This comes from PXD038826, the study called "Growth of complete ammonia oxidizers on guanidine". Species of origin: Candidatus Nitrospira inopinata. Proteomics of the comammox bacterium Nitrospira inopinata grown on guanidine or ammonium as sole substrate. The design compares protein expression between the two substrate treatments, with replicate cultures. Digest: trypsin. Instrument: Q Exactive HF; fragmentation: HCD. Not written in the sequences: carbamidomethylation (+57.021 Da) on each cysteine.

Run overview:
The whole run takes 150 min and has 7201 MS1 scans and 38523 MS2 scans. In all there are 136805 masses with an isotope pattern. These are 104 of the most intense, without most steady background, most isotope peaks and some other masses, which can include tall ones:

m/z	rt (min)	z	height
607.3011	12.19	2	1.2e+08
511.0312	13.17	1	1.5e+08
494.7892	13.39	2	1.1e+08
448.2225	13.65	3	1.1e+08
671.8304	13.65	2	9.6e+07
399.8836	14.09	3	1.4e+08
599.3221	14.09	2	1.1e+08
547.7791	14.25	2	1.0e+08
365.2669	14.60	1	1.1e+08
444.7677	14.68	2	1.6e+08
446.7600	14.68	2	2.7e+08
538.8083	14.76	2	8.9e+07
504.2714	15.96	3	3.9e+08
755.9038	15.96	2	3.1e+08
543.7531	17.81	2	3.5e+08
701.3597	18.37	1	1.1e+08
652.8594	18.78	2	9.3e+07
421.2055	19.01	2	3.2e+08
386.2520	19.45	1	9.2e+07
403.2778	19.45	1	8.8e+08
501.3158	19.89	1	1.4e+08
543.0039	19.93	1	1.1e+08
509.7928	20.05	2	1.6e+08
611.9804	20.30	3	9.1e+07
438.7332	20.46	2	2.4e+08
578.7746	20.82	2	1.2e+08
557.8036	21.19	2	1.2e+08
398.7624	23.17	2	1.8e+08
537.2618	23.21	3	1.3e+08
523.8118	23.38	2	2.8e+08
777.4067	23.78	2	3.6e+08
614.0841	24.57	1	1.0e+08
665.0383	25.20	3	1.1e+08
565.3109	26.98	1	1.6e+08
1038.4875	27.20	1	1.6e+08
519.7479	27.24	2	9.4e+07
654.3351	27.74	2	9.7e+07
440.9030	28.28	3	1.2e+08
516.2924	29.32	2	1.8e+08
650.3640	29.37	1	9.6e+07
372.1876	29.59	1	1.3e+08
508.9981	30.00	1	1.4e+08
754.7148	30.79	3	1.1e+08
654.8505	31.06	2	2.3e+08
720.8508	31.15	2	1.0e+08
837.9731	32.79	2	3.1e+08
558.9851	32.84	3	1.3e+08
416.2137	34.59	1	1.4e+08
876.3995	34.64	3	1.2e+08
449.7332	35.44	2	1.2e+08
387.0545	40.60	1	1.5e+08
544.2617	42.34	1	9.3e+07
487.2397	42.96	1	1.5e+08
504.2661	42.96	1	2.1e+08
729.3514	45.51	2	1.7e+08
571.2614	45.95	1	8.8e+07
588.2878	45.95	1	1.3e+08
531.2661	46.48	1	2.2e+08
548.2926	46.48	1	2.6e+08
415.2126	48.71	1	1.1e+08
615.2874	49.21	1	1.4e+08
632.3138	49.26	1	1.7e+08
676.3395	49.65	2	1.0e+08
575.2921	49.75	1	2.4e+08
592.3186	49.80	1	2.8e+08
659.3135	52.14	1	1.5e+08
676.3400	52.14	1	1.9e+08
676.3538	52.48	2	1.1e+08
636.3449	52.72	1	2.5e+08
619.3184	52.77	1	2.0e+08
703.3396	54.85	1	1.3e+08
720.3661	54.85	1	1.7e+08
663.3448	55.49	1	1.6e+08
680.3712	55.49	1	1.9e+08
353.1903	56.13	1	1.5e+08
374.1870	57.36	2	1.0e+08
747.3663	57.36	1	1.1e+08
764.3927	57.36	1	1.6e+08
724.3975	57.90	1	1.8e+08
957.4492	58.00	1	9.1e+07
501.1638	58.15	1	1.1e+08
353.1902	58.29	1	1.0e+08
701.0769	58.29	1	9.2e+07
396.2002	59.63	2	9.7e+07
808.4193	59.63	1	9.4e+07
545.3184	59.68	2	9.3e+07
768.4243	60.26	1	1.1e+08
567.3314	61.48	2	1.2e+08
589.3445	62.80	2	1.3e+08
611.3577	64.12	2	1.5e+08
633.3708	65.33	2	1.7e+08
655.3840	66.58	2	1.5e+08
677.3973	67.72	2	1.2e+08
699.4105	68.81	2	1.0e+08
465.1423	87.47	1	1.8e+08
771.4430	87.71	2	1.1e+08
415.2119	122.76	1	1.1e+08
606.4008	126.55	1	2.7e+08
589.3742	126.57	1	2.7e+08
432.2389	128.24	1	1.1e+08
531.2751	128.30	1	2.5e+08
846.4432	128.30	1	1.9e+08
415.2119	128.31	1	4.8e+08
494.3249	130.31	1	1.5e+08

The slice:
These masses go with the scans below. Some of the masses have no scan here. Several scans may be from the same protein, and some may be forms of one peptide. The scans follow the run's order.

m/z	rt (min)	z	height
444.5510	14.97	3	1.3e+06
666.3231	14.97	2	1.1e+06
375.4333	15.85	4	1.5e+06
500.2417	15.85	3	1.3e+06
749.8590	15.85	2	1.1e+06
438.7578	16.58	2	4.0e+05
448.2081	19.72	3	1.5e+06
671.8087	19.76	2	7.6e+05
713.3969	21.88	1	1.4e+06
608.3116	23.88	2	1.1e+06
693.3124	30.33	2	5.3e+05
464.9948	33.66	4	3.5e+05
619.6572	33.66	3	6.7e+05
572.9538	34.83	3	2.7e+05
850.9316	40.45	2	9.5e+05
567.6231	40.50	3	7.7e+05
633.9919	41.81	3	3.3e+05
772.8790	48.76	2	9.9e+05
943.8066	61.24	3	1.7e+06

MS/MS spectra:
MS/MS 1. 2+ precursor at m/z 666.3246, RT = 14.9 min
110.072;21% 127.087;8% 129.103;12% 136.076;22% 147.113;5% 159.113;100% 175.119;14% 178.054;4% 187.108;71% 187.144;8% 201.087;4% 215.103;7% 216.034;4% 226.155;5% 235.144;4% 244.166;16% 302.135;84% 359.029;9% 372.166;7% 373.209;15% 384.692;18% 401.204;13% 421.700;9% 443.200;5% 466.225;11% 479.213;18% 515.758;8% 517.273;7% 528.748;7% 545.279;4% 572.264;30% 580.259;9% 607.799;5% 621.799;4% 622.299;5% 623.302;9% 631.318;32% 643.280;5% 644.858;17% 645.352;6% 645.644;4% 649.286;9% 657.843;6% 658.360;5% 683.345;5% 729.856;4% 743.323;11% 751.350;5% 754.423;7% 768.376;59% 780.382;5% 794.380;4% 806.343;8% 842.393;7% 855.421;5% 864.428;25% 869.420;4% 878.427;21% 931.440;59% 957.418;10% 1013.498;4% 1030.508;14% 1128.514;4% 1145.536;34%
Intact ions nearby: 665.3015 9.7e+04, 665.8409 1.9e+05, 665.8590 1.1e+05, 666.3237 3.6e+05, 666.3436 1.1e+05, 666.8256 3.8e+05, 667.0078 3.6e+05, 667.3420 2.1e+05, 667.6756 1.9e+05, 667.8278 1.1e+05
Peptide: SVDVYHNRGDVA
Reliability: confident, 99%
Protein: Alpha/beta hydrolase (NITINOP_0059, A0A0S4KKT2, Candidatus Nitrospira)
Matched peaks: imm(H) = 110.072 | imm(Y) = 136.076 | a2+ = 159.113 | b2+ = 187.108 | int(VD) = 215.103 | b3+ = 302.135 | a4+ = 373.209 | y7++ = 384.692 | b4+ = 401.204 | int(NRGD) = 443.200 | y8++ = 466.225 | y9++ = 515.758 | y5+ = 517.273 | b10++ = 572.264 | b11++ = 621.799 | b11++ isotope = 622.299 | y6+ = 631.318 | y7-NH3+ = 751.350 | y7+ = 768.376 | y8+ = 931.440 | y9+ = 1030.508 | y10-NH3+ = 1128.514 | y10+ = 1145.536

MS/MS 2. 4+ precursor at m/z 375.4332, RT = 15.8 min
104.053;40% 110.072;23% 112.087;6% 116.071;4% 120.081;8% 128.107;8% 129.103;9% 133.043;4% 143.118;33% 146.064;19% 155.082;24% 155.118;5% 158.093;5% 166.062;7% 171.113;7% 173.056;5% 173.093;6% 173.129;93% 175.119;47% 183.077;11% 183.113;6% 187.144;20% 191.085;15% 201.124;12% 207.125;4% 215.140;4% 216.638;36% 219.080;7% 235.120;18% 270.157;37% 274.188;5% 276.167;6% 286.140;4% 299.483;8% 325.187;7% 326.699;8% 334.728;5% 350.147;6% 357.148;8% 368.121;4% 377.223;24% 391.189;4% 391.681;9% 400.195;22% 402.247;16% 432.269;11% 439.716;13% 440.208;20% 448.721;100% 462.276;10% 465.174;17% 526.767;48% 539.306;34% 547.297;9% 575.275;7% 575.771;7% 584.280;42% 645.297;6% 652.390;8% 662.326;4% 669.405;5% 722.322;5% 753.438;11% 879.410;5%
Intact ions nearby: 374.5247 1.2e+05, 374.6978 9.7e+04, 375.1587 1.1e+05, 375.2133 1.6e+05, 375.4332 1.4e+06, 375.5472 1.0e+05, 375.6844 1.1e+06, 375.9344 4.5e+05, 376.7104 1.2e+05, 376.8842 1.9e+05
Peptide: MSIDGVPHDDTRR
Reliability: confident, 99%
Protein: Alpha/beta hydrolase (NITINOP_0059, A0A0S4KKT2, Candidatus Nitrospira)
Matched peaks: imm(M) = 104.053 | imm(H) = 110.072 | imm(R-NH3) = 112.087 | y1-NH3+ = 158.093 | int(DG) = 173.056 | int(SI-CO) = 173.129 | y1+ = 175.119 | int(SI-H2O) = 183.113 | a2+ = 191.085 | int(SI) = 201.124 | int(PH-CO) = 207.125 | y3++ = 216.638 | b2+ = 219.080 | int(PH) = 235.120 | int(IDG) = 286.140 | y7+++ = 299.483 | int(PHD) = 350.147 | int(HDD) = 368.121 | y6-H2O++ = 391.189 | y6-NH3++ = 391.681 | y6++ = 400.195 | y3+ = 432.269 | y7-H2O++ = 439.716 | y7-NH3++ = 440.208 | y7++ = 448.721 | int(PHDD) = 465.174 | y9++ = 526.767 | y4+ = 547.297 | y10-H2O++ = 575.275 | y10-NH3++ = 575.771 | y10++ = 584.280 | y5-NH3+ = 645.297 | y5+ = 662.326 | int(PHDDTR) = 722.322 | y7-NH3+ = 879.410

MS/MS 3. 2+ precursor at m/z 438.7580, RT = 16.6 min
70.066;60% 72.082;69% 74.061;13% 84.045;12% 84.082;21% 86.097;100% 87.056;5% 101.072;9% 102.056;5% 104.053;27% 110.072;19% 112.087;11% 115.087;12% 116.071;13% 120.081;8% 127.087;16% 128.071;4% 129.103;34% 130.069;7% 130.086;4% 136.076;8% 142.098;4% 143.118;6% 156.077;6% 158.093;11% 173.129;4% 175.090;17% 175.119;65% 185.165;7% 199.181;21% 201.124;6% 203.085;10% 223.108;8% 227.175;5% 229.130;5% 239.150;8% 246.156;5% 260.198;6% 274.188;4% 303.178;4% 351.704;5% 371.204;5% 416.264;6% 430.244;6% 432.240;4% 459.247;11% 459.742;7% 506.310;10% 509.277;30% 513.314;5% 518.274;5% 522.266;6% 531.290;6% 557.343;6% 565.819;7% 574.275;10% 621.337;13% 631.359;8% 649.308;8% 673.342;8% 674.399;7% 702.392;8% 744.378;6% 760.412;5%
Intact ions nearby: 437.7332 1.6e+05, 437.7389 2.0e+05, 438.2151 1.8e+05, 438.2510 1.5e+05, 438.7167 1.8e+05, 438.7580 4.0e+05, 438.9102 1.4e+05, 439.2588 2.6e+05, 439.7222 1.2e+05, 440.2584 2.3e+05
Peptide: VRDFLAR
Reliability: probable, 95%
Protein: Alpha/beta hydrolase (NITINOP_0059, A0A0S4KKT2, Candidatus Nitrospira)
Matched peaks: imm(V) = 72.082 | imm(L/I) = 86.097 | imm(R-NH3) = 112.087 | imm(F) = 120.081 | y1-NH3+ = 158.093 | y1+ = 175.119 | y2-NH3+ = 229.130 | b2-NH3+ = 239.150 | y2+ = 246.156 | b6++ = 351.704 | b3+ = 371.204 | parent-NH3++ = 430.244 | y4+ = 506.310 | b4+ = 518.274 | y5+ = 621.337 | b5+ = 631.359 | a6+ = 674.399 | b6+ = 702.392 | y6-NH3+ = 760.412

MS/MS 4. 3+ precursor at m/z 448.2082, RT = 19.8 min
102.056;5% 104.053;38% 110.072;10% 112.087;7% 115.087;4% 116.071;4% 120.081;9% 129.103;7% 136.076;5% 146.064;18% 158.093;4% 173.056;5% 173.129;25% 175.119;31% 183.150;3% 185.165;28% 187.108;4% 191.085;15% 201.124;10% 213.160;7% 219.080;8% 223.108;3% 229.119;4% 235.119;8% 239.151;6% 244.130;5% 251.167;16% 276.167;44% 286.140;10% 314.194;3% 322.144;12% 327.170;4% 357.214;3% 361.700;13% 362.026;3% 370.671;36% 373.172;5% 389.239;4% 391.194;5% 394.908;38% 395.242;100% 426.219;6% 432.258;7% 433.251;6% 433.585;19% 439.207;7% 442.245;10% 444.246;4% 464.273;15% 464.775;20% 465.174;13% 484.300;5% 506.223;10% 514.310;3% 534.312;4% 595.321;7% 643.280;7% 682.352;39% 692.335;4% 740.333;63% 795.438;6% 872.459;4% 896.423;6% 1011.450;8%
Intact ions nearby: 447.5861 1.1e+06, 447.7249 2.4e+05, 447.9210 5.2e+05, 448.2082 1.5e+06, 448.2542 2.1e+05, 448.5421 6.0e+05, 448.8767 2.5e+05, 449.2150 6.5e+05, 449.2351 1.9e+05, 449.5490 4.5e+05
Against scan 2, the neutral mass is about 156.10 Da lighter. The peaks in common include that scan's b2+ and y1+. Moved by the same mass, divided by the ion's charge: that scan's y3+ to 276.167 (y2+ here), y4+ to 391.194 (y3+ here), y5+ to 506.223 (y4+ here), y6++ to 322.144 (y5++ here), y7++ to 370.671 (y6++ here).
Peptide: MSIDGVPHDDTR
Reliability: confident, 99%
Protein: Alpha/beta hydrolase (NITINOP_0059, A0A0S4KKT2, Candidatus Nitrospira)
Matched peaks: imm(M) = 104.053 | imm(H) = 110.072 | imm(R-NH3) = 112.087 | y1-NH3+ = 158.093 | y1+ = 175.119 | a2+ = 191.085 | b2+ = 219.080 | y2+ = 276.167 | int(IDG) = 286.140 | y5++ = 322.144 | y6++ = 370.671 | int(SIDG) = 373.172 | y3+ = 391.194 | int(PHDD) = 465.174 | y4+ = 506.223 | y5+ = 643.280 | y6+ = 740.333 | y8+ = 896.423 | y9+ = 1011.450

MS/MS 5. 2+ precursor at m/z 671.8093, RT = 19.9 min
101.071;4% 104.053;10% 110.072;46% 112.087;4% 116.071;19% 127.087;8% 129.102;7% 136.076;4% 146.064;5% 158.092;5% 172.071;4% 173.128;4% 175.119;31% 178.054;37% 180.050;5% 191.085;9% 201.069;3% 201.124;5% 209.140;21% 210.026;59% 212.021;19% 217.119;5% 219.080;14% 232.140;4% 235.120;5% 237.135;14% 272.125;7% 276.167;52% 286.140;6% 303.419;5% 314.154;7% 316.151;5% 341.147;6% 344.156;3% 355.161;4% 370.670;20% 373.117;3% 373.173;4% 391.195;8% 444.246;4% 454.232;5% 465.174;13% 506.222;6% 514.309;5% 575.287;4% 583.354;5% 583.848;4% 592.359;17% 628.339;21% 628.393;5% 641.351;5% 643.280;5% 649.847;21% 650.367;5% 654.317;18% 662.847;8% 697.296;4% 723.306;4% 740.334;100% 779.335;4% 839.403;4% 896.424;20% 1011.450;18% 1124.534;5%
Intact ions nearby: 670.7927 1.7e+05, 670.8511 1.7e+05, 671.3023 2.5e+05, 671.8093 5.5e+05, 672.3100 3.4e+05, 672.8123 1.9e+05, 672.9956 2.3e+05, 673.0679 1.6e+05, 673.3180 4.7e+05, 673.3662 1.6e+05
The same neutral mass as scan 4, at another charge and at about the same time. Shared peaks include scan 4's y2+, y3+, y4+, y5+, y6+, y6++, y8+ and y9+.
Peptide: MSIDGVPHDDTR
Reliability: confident, 99%
Protein: Alpha/beta hydrolase (NITINOP_0059, A0A0S4KKT2, Candidatus Nitrospira)
Matched peaks: imm(M) = 104.053 | imm(H) = 110.072 | imm(R-NH3) = 112.087 | y1-NH3+ = 158.092 | int(SI-CO) = 173.128 | y1+ = 175.119 | a2+ = 191.085 | b2-H2O+ = 201.069 | int(SI) = 201.124 | b2+ = 219.080 | int(PH) = 235.120 | int(DGV) = 272.125 | y2+ = 276.167 | int(IDG) = 286.140 | b3-H2O+ = 314.154 | int(SID) = 316.151 | y6++ = 370.670 | int(SIDG) = 373.173 | y3+ = 391.195 | int(PHDD) = 465.174 | y4+ = 506.222 | y5+ = 643.280 | y6-NH3+ = 723.306 | y6+ = 740.334 | y7+ = 839.403 | y8+ = 896.424 | y9+ = 1011.450 | y10+ = 1124.534

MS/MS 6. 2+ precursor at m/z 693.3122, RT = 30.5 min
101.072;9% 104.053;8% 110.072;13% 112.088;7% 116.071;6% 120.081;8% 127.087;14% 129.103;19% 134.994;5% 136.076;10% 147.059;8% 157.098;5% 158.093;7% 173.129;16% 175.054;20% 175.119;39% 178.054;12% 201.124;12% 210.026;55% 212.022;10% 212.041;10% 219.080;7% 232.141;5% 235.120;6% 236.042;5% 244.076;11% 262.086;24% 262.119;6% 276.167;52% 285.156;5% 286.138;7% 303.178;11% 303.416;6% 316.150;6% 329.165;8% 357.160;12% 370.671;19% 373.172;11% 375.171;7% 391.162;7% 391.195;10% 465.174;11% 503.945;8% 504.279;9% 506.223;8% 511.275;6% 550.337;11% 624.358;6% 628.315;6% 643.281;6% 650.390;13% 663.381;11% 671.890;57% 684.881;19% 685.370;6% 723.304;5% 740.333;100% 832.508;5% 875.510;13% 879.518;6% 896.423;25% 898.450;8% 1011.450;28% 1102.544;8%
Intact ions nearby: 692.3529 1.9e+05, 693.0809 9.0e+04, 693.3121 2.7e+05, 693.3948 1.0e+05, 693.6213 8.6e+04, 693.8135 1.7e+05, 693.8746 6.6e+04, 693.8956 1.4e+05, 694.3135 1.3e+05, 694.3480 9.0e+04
Against scan 5, the neutral mass is about 43.01 Da heavier. The peaks in common include scan 5's y2+, y3+, y4+, y5+, y6+, y6++, y8+ and y9+. Moved by the same mass: that scan's b2+ to 262.086.
Peptide: (+43.01)-MSIDGVPHDDTR
Reliability: probable, 90%
Protein: Alpha/beta hydrolase (NITINOP_0059, A0A0S4KKT2, Candidatus Nitrospira)
Matched peaks: imm(M) = 104.053 | imm(H) = 110.072 | imm(R-NH3) = 112.088 | int(GV-CO) = 129.103 | a1+ = 147.059 | int(GV) = 157.098 | y1-NH3+ = 158.093 | int(SI-CO) = 173.129 | b1+ = 175.054 | y1+ = 175.119 | int(SI) = 201.124 | int(PH) = 235.120 | b2-H2O+ = 244.076 | b2+ = 262.086 | y2+ = 276.167 | int(IDG) = 286.138 | int(SID) = 316.150 | b3-H2O+ = 357.160 | y6++ = 370.671 | int(SIDG) = 373.172 | b3+ = 375.171 | y3+ = 391.195 | int(PHDD) = 465.174 | y4+ = 506.223 | y5+ = 643.281 | y6-NH3+ = 723.304 | y6+ = 740.333 | y8+ = 896.423 | y9+ = 1011.450

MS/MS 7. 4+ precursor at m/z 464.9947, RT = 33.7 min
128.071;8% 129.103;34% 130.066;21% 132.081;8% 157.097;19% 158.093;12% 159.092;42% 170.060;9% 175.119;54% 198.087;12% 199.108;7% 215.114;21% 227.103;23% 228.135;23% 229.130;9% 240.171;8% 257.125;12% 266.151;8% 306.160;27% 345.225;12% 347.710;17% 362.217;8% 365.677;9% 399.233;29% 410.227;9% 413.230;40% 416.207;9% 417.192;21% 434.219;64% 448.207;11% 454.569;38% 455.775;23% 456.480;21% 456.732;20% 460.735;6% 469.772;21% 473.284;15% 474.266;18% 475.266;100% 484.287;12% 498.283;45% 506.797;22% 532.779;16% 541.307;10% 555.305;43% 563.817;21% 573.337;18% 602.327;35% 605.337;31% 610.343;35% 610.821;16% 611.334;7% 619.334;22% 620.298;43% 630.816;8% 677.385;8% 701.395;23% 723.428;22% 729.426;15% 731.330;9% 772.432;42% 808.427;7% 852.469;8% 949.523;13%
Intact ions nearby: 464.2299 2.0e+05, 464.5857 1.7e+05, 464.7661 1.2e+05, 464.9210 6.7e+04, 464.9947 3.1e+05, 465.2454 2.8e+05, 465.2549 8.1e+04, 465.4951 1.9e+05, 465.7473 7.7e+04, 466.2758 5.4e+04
Peptide: RRNPLGMLGNQWQMR
Reliability: confident, 99%
Protein: Alpha/beta hydrolase (NITINOP_0059, A0A0S4KKT2, Candidatus Nitrospira)
Matched peaks: y1-NH3+ = 158.093 | imm(W) = 159.092 | y1+ = 175.119 | y2+ = 306.160 | b6++ = 347.710 | b3-NH3+ = 410.227 | b7++ = 413.230 | y3-H2O+ = 416.207 | y3-NH3+ = 417.192 | y3+ = 434.219 | parent-NH3++++ = 460.735 | b8++ = 469.772 | b9++ = 498.283 | b10++ = 555.305 | b11-NH3++ = 610.821 | b11++ = 619.334 | y4+ = 620.298 | b6-NH3+ = 677.385 | y5-NH3+ = 731.330 | b7-NH3+ = 808.427

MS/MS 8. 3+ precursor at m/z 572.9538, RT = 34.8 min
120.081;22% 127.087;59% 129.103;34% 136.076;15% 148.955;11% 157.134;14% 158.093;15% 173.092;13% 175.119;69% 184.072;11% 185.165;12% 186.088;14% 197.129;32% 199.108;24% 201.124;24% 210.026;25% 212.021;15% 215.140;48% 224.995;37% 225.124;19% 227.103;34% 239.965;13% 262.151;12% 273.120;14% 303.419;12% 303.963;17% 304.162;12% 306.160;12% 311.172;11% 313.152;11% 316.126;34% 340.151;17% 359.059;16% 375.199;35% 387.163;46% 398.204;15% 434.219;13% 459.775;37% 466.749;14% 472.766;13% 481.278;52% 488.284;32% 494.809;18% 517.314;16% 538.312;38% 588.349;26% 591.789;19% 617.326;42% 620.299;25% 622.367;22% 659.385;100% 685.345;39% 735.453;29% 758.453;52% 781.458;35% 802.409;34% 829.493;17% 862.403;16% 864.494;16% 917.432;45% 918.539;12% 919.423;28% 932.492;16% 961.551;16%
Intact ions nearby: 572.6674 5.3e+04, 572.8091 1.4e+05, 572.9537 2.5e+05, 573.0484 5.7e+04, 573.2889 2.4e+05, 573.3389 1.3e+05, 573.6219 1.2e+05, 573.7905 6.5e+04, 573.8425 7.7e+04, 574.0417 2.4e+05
Relative to scan 7, the neutral mass is about 140.11 Da lighter. Shared peaks include scan 7's y1+, y2+, y3+ and y4+.
Peptide: RNPLGM(+15.99)LGNQWQMR
Reliability: confident, 99%
Protein: Alpha/beta hydrolase (NITINOP_0059, A0A0S4KKT2, Candidatus Nitrospira)
Matched peaks: y1-NH3+ = 158.093 | y1+ = 175.119 | y2+ = 306.160 | y3+ = 434.219 | b5+ = 538.312 | y4+ = 620.299 | b6+ = 685.345 | y6+ = 862.403 | y7+ = 919.423

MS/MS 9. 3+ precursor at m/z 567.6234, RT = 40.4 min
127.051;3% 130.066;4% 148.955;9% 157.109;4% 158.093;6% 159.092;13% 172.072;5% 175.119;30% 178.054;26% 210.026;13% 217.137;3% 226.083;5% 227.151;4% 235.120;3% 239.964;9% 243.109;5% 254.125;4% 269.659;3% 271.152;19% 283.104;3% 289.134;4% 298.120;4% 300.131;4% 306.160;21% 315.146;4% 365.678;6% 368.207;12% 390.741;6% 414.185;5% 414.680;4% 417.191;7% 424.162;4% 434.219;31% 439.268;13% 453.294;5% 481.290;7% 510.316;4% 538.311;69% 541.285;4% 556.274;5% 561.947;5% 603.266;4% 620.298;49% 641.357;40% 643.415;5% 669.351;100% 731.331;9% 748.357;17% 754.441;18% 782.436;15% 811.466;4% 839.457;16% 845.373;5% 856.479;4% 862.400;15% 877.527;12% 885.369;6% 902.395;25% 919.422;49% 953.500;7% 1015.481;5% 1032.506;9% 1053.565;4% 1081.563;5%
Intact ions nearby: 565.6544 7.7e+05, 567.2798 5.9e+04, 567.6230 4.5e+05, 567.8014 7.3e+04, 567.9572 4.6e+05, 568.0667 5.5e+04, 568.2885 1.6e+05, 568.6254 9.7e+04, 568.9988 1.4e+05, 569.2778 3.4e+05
Compared with scan 8, this peptide measures about 15.99 Da lighter. Recurring here: scan 8's b5+, y1+, y2+, y3+, y4+, y6+ and y7+. Shifted by that mass: scan 8's b6+ to 669.351.
Peptide: RNPLGMLGNQWQMR
Reliability: confident, 99%
Protein: Alpha/beta hydrolase (NITINOP_0059, A0A0S4KKT2, Candidatus Nitrospira)
Matched peaks: y1-H2O+ = 157.109 | y1-NH3+ = 158.093 | imm(W) = 159.092 | int(GN) = 172.072 | y1+ = 175.119 | int(NQ) = 243.109 | b2-NH3+ = 254.125 | b5++ = 269.659 | b2+ = 271.152 | y2-NH3+ = 289.134 | int(GNQ) = 300.131 | y2+ = 306.160 | int(QW) = 315.146 | b3+ = 368.207 | y3-NH3+ = 417.191 | y3+ = 434.219 | a4+ = 453.294 | b4+ = 481.290 | a5+ = 510.316 | b5+ = 538.311 | b10++ = 541.285 | parent-NH3+++ = 561.947 | y4-NH3+ = 603.266 | y4+ = 620.298 | a6+ = 641.357 | b6+ = 669.351 | y5-NH3+ = 731.331 | y5+ = 748.357 | a7+ = 754.441 | b7+ = 782.436 | a8+ = 811.466 | b8+ = 839.457 | y6-NH3+ = 845.373 | y6+ = 862.400 | y7-NH3+ = 902.395 | y7+ = 919.422 | b9+ = 953.500 | y8-NH3+ = 1015.481 | y8+ = 1032.506 | a10+ = 1053.565 | b10+ = 1081.563

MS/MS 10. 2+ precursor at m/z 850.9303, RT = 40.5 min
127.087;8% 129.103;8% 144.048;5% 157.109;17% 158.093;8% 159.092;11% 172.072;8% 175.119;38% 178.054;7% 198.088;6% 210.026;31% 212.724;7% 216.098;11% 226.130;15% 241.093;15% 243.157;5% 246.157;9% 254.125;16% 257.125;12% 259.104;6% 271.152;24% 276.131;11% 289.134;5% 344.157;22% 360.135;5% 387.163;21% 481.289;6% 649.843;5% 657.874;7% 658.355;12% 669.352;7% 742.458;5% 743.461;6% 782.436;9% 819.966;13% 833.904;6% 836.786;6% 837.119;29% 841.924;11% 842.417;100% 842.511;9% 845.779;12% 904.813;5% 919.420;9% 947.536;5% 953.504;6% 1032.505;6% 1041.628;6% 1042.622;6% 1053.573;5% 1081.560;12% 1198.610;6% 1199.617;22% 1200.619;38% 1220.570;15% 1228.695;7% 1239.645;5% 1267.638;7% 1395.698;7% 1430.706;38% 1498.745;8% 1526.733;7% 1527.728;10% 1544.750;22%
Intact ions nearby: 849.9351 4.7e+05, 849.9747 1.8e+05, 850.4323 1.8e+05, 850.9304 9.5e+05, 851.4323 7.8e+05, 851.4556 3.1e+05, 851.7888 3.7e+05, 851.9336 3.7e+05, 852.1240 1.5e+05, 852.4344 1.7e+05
Same neutral mass as scan 9, at another charge and at about the same time. Shared peaks include scan 9's b4+, b6+, b7+, b9+, b10+, y1+, y7+ and y8+.
Peptide: RNPLGMLGNQWQMR
Reliability: confident, 99%
Protein: Alpha/beta hydrolase (NITINOP_0059, A0A0S4KKT2, Candidatus Nitrospira)
Matched peaks: y1-H2O+ = 157.109 | y1-NH3+ = 158.093 | imm(W) = 159.092 | int(GN) = 172.072 | y1+ = 175.119 | a2+ = 243.157 | b2-NH3+ = 254.125 | b2+ = 271.152 | y2-NH3+ = 289.134 | b4+ = 481.289 | b6+ = 669.352 | b7+ = 782.436 | parent-H2O++ = 841.924 | parent-NH3++ = 842.417 | y7+ = 919.420 | b9+ = 953.504 | y8+ = 1032.505 | b10+ = 1081.560 | y10+ = 1220.570 | a11+ = 1239.645 | b11+ = 1267.638 | b12+ = 1395.698 | y12+ = 1430.706 | a13+ = 1498.745 | b13+ = 1526.733 | y13-NH3+ = 1527.728 | y13+ = 1544.750

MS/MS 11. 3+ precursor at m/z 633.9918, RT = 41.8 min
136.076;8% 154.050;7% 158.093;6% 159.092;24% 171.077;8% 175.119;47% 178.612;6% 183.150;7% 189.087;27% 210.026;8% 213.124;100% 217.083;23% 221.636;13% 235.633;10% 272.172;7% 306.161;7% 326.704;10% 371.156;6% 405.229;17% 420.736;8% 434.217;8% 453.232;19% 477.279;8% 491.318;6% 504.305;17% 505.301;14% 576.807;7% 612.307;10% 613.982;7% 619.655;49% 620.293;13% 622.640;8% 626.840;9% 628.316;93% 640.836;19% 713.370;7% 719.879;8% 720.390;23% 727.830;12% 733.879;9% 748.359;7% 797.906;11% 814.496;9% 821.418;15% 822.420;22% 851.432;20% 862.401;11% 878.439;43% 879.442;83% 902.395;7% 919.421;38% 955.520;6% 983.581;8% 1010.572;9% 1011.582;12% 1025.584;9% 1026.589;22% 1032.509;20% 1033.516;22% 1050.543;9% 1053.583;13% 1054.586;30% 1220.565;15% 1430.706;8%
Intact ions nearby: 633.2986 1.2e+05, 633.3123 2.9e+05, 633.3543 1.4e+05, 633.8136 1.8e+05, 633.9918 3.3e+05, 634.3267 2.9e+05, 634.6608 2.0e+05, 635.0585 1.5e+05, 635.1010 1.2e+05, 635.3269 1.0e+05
Against scan 7, this peptide measures about 43.00 Da heavier. Recurring here: scan 7's y1+, y2+, y3+ and y4+. Moved by the same mass, divided by the ion's charge: that scan's b10++ to 576.807, b11++ to 640.836.
Peptide: (+43.01)-RRNPLGMLGNQWQMR
Reliability: likely, 80%
Protein: Alpha/beta hydrolase (NITINOP_0059, A0A0S4KKT2, Candidatus Nitrospira), if the peptide is right
Matched peaks: y1-NH3+ = 158.093 | imm(W) = 159.092 | y1+ = 175.119 | b2++ = 178.612 | b3++ = 235.633 | y2+ = 306.161 | y3+ = 434.217 | b3-NH3+ = 453.232 | b10++ = 576.807 | y4+ = 620.293 | parent-NH3+++ = 628.316 | b11++ = 640.836 | b6-NH3+ = 720.390 | b12++ = 733.879 | y5+ = 748.359 | b13++ = 797.906 | b7-NH3+ = 851.432 | y6+ = 862.401 | y7-NH3+ = 902.395 | y7+ = 919.421 | y8+ = 1032.509 | y8+ isotope = 1033.516 | y10+ = 1220.565 | y12+ = 1430.706

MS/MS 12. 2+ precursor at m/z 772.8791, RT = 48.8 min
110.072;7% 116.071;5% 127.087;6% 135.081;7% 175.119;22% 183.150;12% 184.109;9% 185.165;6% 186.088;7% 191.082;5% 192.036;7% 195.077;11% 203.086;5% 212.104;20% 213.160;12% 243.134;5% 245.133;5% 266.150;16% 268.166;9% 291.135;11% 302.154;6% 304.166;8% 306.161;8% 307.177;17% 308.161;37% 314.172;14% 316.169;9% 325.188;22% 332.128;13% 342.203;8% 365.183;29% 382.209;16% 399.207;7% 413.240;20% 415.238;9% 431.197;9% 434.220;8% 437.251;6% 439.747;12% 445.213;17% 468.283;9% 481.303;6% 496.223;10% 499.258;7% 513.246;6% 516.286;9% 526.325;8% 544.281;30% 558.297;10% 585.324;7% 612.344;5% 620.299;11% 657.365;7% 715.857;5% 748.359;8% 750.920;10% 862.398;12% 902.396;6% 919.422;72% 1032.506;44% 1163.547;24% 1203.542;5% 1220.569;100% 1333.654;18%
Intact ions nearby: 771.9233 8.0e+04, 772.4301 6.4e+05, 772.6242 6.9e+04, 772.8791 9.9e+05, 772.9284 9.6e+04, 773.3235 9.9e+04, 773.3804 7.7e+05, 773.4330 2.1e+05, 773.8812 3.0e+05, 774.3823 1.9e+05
Against scan 10, this peptide measures about 156.10 Da lighter. Shared peaks include scan 10's y1+, y7+, y8+ and y10+. Shifted by that mass: that scan's b4+ to 325.188 (b3+ here), b6+ to 513.246 (b5+ here).
Peptide: NPLGMLGNQWQMR
Reliability: confident, 99%
Protein: Alpha/beta hydrolase (NITINOP_0059, A0A0S4KKT2, Candidatus Nitrospira)
Matched peaks: y1+ = 175.119 | a2+ = 184.109 | b2-NH3+ = 195.077 | b2+ = 212.104 | int(ML) = 245.133 | int(PLG) = 268.166 | int(LGM) = 302.154 | y2+ = 306.161 | b3-H2O+ = 307.177 | b3-NH3+ = 308.161 | b3+ = 325.188 | b4-NH3+ = 365.183 | b4+ = 382.209 | int(PLGM) = 399.207 | int(LGML) = 415.238 | y3+ = 434.220 | b5-NH3+ = 496.223 | b5+ = 513.246 | y4+ = 620.299 | y12++ = 715.857 | y5+ = 748.359 | y6+ = 862.398 | y7-NH3+ = 902.396 | y7+ = 919.422 | y8+ = 1032.506 | y9+ = 1163.547 | y10-NH3+ = 1203.542 | y10+ = 1220.569 | y11+ = 1333.654

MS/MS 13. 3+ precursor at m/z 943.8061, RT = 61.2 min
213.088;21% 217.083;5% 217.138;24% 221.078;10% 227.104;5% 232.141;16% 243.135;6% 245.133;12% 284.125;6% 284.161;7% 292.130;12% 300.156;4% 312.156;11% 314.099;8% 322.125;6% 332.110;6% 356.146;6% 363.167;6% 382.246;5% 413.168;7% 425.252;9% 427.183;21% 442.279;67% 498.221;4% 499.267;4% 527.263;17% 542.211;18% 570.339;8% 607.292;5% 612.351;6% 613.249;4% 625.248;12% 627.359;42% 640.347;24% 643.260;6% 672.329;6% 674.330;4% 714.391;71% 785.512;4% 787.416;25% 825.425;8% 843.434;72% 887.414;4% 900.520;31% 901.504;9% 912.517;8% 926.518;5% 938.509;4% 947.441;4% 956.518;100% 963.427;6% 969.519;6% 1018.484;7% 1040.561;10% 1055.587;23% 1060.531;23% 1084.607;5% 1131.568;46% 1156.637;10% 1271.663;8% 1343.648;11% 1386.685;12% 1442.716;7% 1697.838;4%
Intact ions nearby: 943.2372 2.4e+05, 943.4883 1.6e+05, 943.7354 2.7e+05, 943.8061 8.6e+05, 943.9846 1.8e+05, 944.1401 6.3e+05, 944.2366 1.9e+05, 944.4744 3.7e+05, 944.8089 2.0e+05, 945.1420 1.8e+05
Peptide: IFEHIFLCAPDVDDTVLESGQPLGR at M+1
Reliability: confident, 99%
Protein: Alpha/beta hydrolase (NITINOP_0059, A0A0S4KKT2, Candidatus Nitrospira)
Matched peaks: int(PD) = 213.088 | int(DT) = 217.083 | y2+ = 232.141 | int(LE) = 243.135 | int(APD) = 284.125 | int(PDV) = 312.156 | int(DDT-H2O) = 314.099 | int(DDT) = 332.110 | y4-NH3+ = 425.252 | int(PDVD) = 427.183 | y4+ = 442.279 | a4+ = 499.267 | b4+ = 527.263 | int(PDVDD) = 542.211 | y5+ = 570.339 | a5+ = 612.351 | y6+ = 627.359 | b5+ = 640.347 | int(PDVDDT) = 643.260 | b11++ = 672.329 | y7+ = 714.391 | b6+ = 787.416 | y8-H2O+ = 825.425 | y8+ = 843.434 | b15++ = 887.414 | y9-H2O+ = 938.509 | y9+ = 956.518 | y10+ = 1055.587 | b8+ = 1060.531 | b9+ = 1131.568 | y11+ = 1156.637 | y12+ = 1271.663 | b11+ = 1343.648 | y13+ = 1386.685 | b12+ = 1442.716 | y16+ = 1697.838

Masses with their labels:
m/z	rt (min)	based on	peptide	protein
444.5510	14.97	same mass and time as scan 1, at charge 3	SVDVYHNRGDVA	Alpha/beta hydrolase (A0A0S4KKT2)
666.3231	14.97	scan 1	SVDVYHNRGDVA	Alpha/beta hydrolase (A0A0S4KKT2)
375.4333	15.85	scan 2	MSIDGVPHDDTRR	Alpha/beta hydrolase (A0A0S4KKT2)
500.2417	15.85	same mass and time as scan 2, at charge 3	MSIDGVPHDDTRR	Alpha/beta hydrolase (A0A0S4KKT2)
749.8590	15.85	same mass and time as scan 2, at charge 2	MSIDGVPHDDTRR	Alpha/beta hydrolase (A0A0S4KKT2)
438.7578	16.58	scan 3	VRDFLAR	Alpha/beta hydrolase (A0A0S4KKT2)
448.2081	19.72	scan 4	MSIDGVPHDDTR	Alpha/beta hydrolase (A0A0S4KKT2)
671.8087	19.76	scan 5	MSIDGVPHDDTR	Alpha/beta hydrolase (A0A0S4KKT2)
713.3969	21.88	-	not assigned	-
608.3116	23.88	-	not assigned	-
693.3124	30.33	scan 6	(+43.01)-MSIDGVPHDDTR	Alpha/beta hydrolase (A0A0S4KKT2)
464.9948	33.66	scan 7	RRNPLGMLGNQWQMR	Alpha/beta hydrolase (A0A0S4KKT2)
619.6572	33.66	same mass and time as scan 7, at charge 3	RRNPLGMLGNQWQMR	Alpha/beta hydrolase (A0A0S4KKT2)
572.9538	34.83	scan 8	RNPLGM(+15.99)LGNQWQMR	Alpha/beta hydrolase (A0A0S4KKT2)
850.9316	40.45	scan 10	RNPLGMLGNQWQMR	Alpha/beta hydrolase (A0A0S4KKT2)
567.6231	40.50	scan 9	RNPLGMLGNQWQMR	Alpha/beta hydrolase (A0A0S4KKT2)
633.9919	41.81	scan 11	(+43.01)-RRNPLGMLGNQWQMR (uncertain)	Alpha/beta hydrolase (A0A0S4KKT2), if the peptide is right
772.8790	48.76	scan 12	NPLGMLGNQWQMR	Alpha/beta hydrolase (A0A0S4KKT2)
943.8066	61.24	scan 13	IFEHIFLCAPDVDDTVLESGQPLGR at M+1	Alpha/beta hydrolase (A0A0S4KKT2)

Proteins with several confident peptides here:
- Scans 1, 2, 3, 4, 5, 6, 7, 8, 9, 10, 12 and 13: 8 peptides of Alpha/beta hydrolase (NITINOP_0059, A0A0S4KKT2, Candidatus Nitrospira). These scans cover residues 200-206, 250-274, 281-292 and 350-377 of its 379 residues. Scan 11 may belong here too.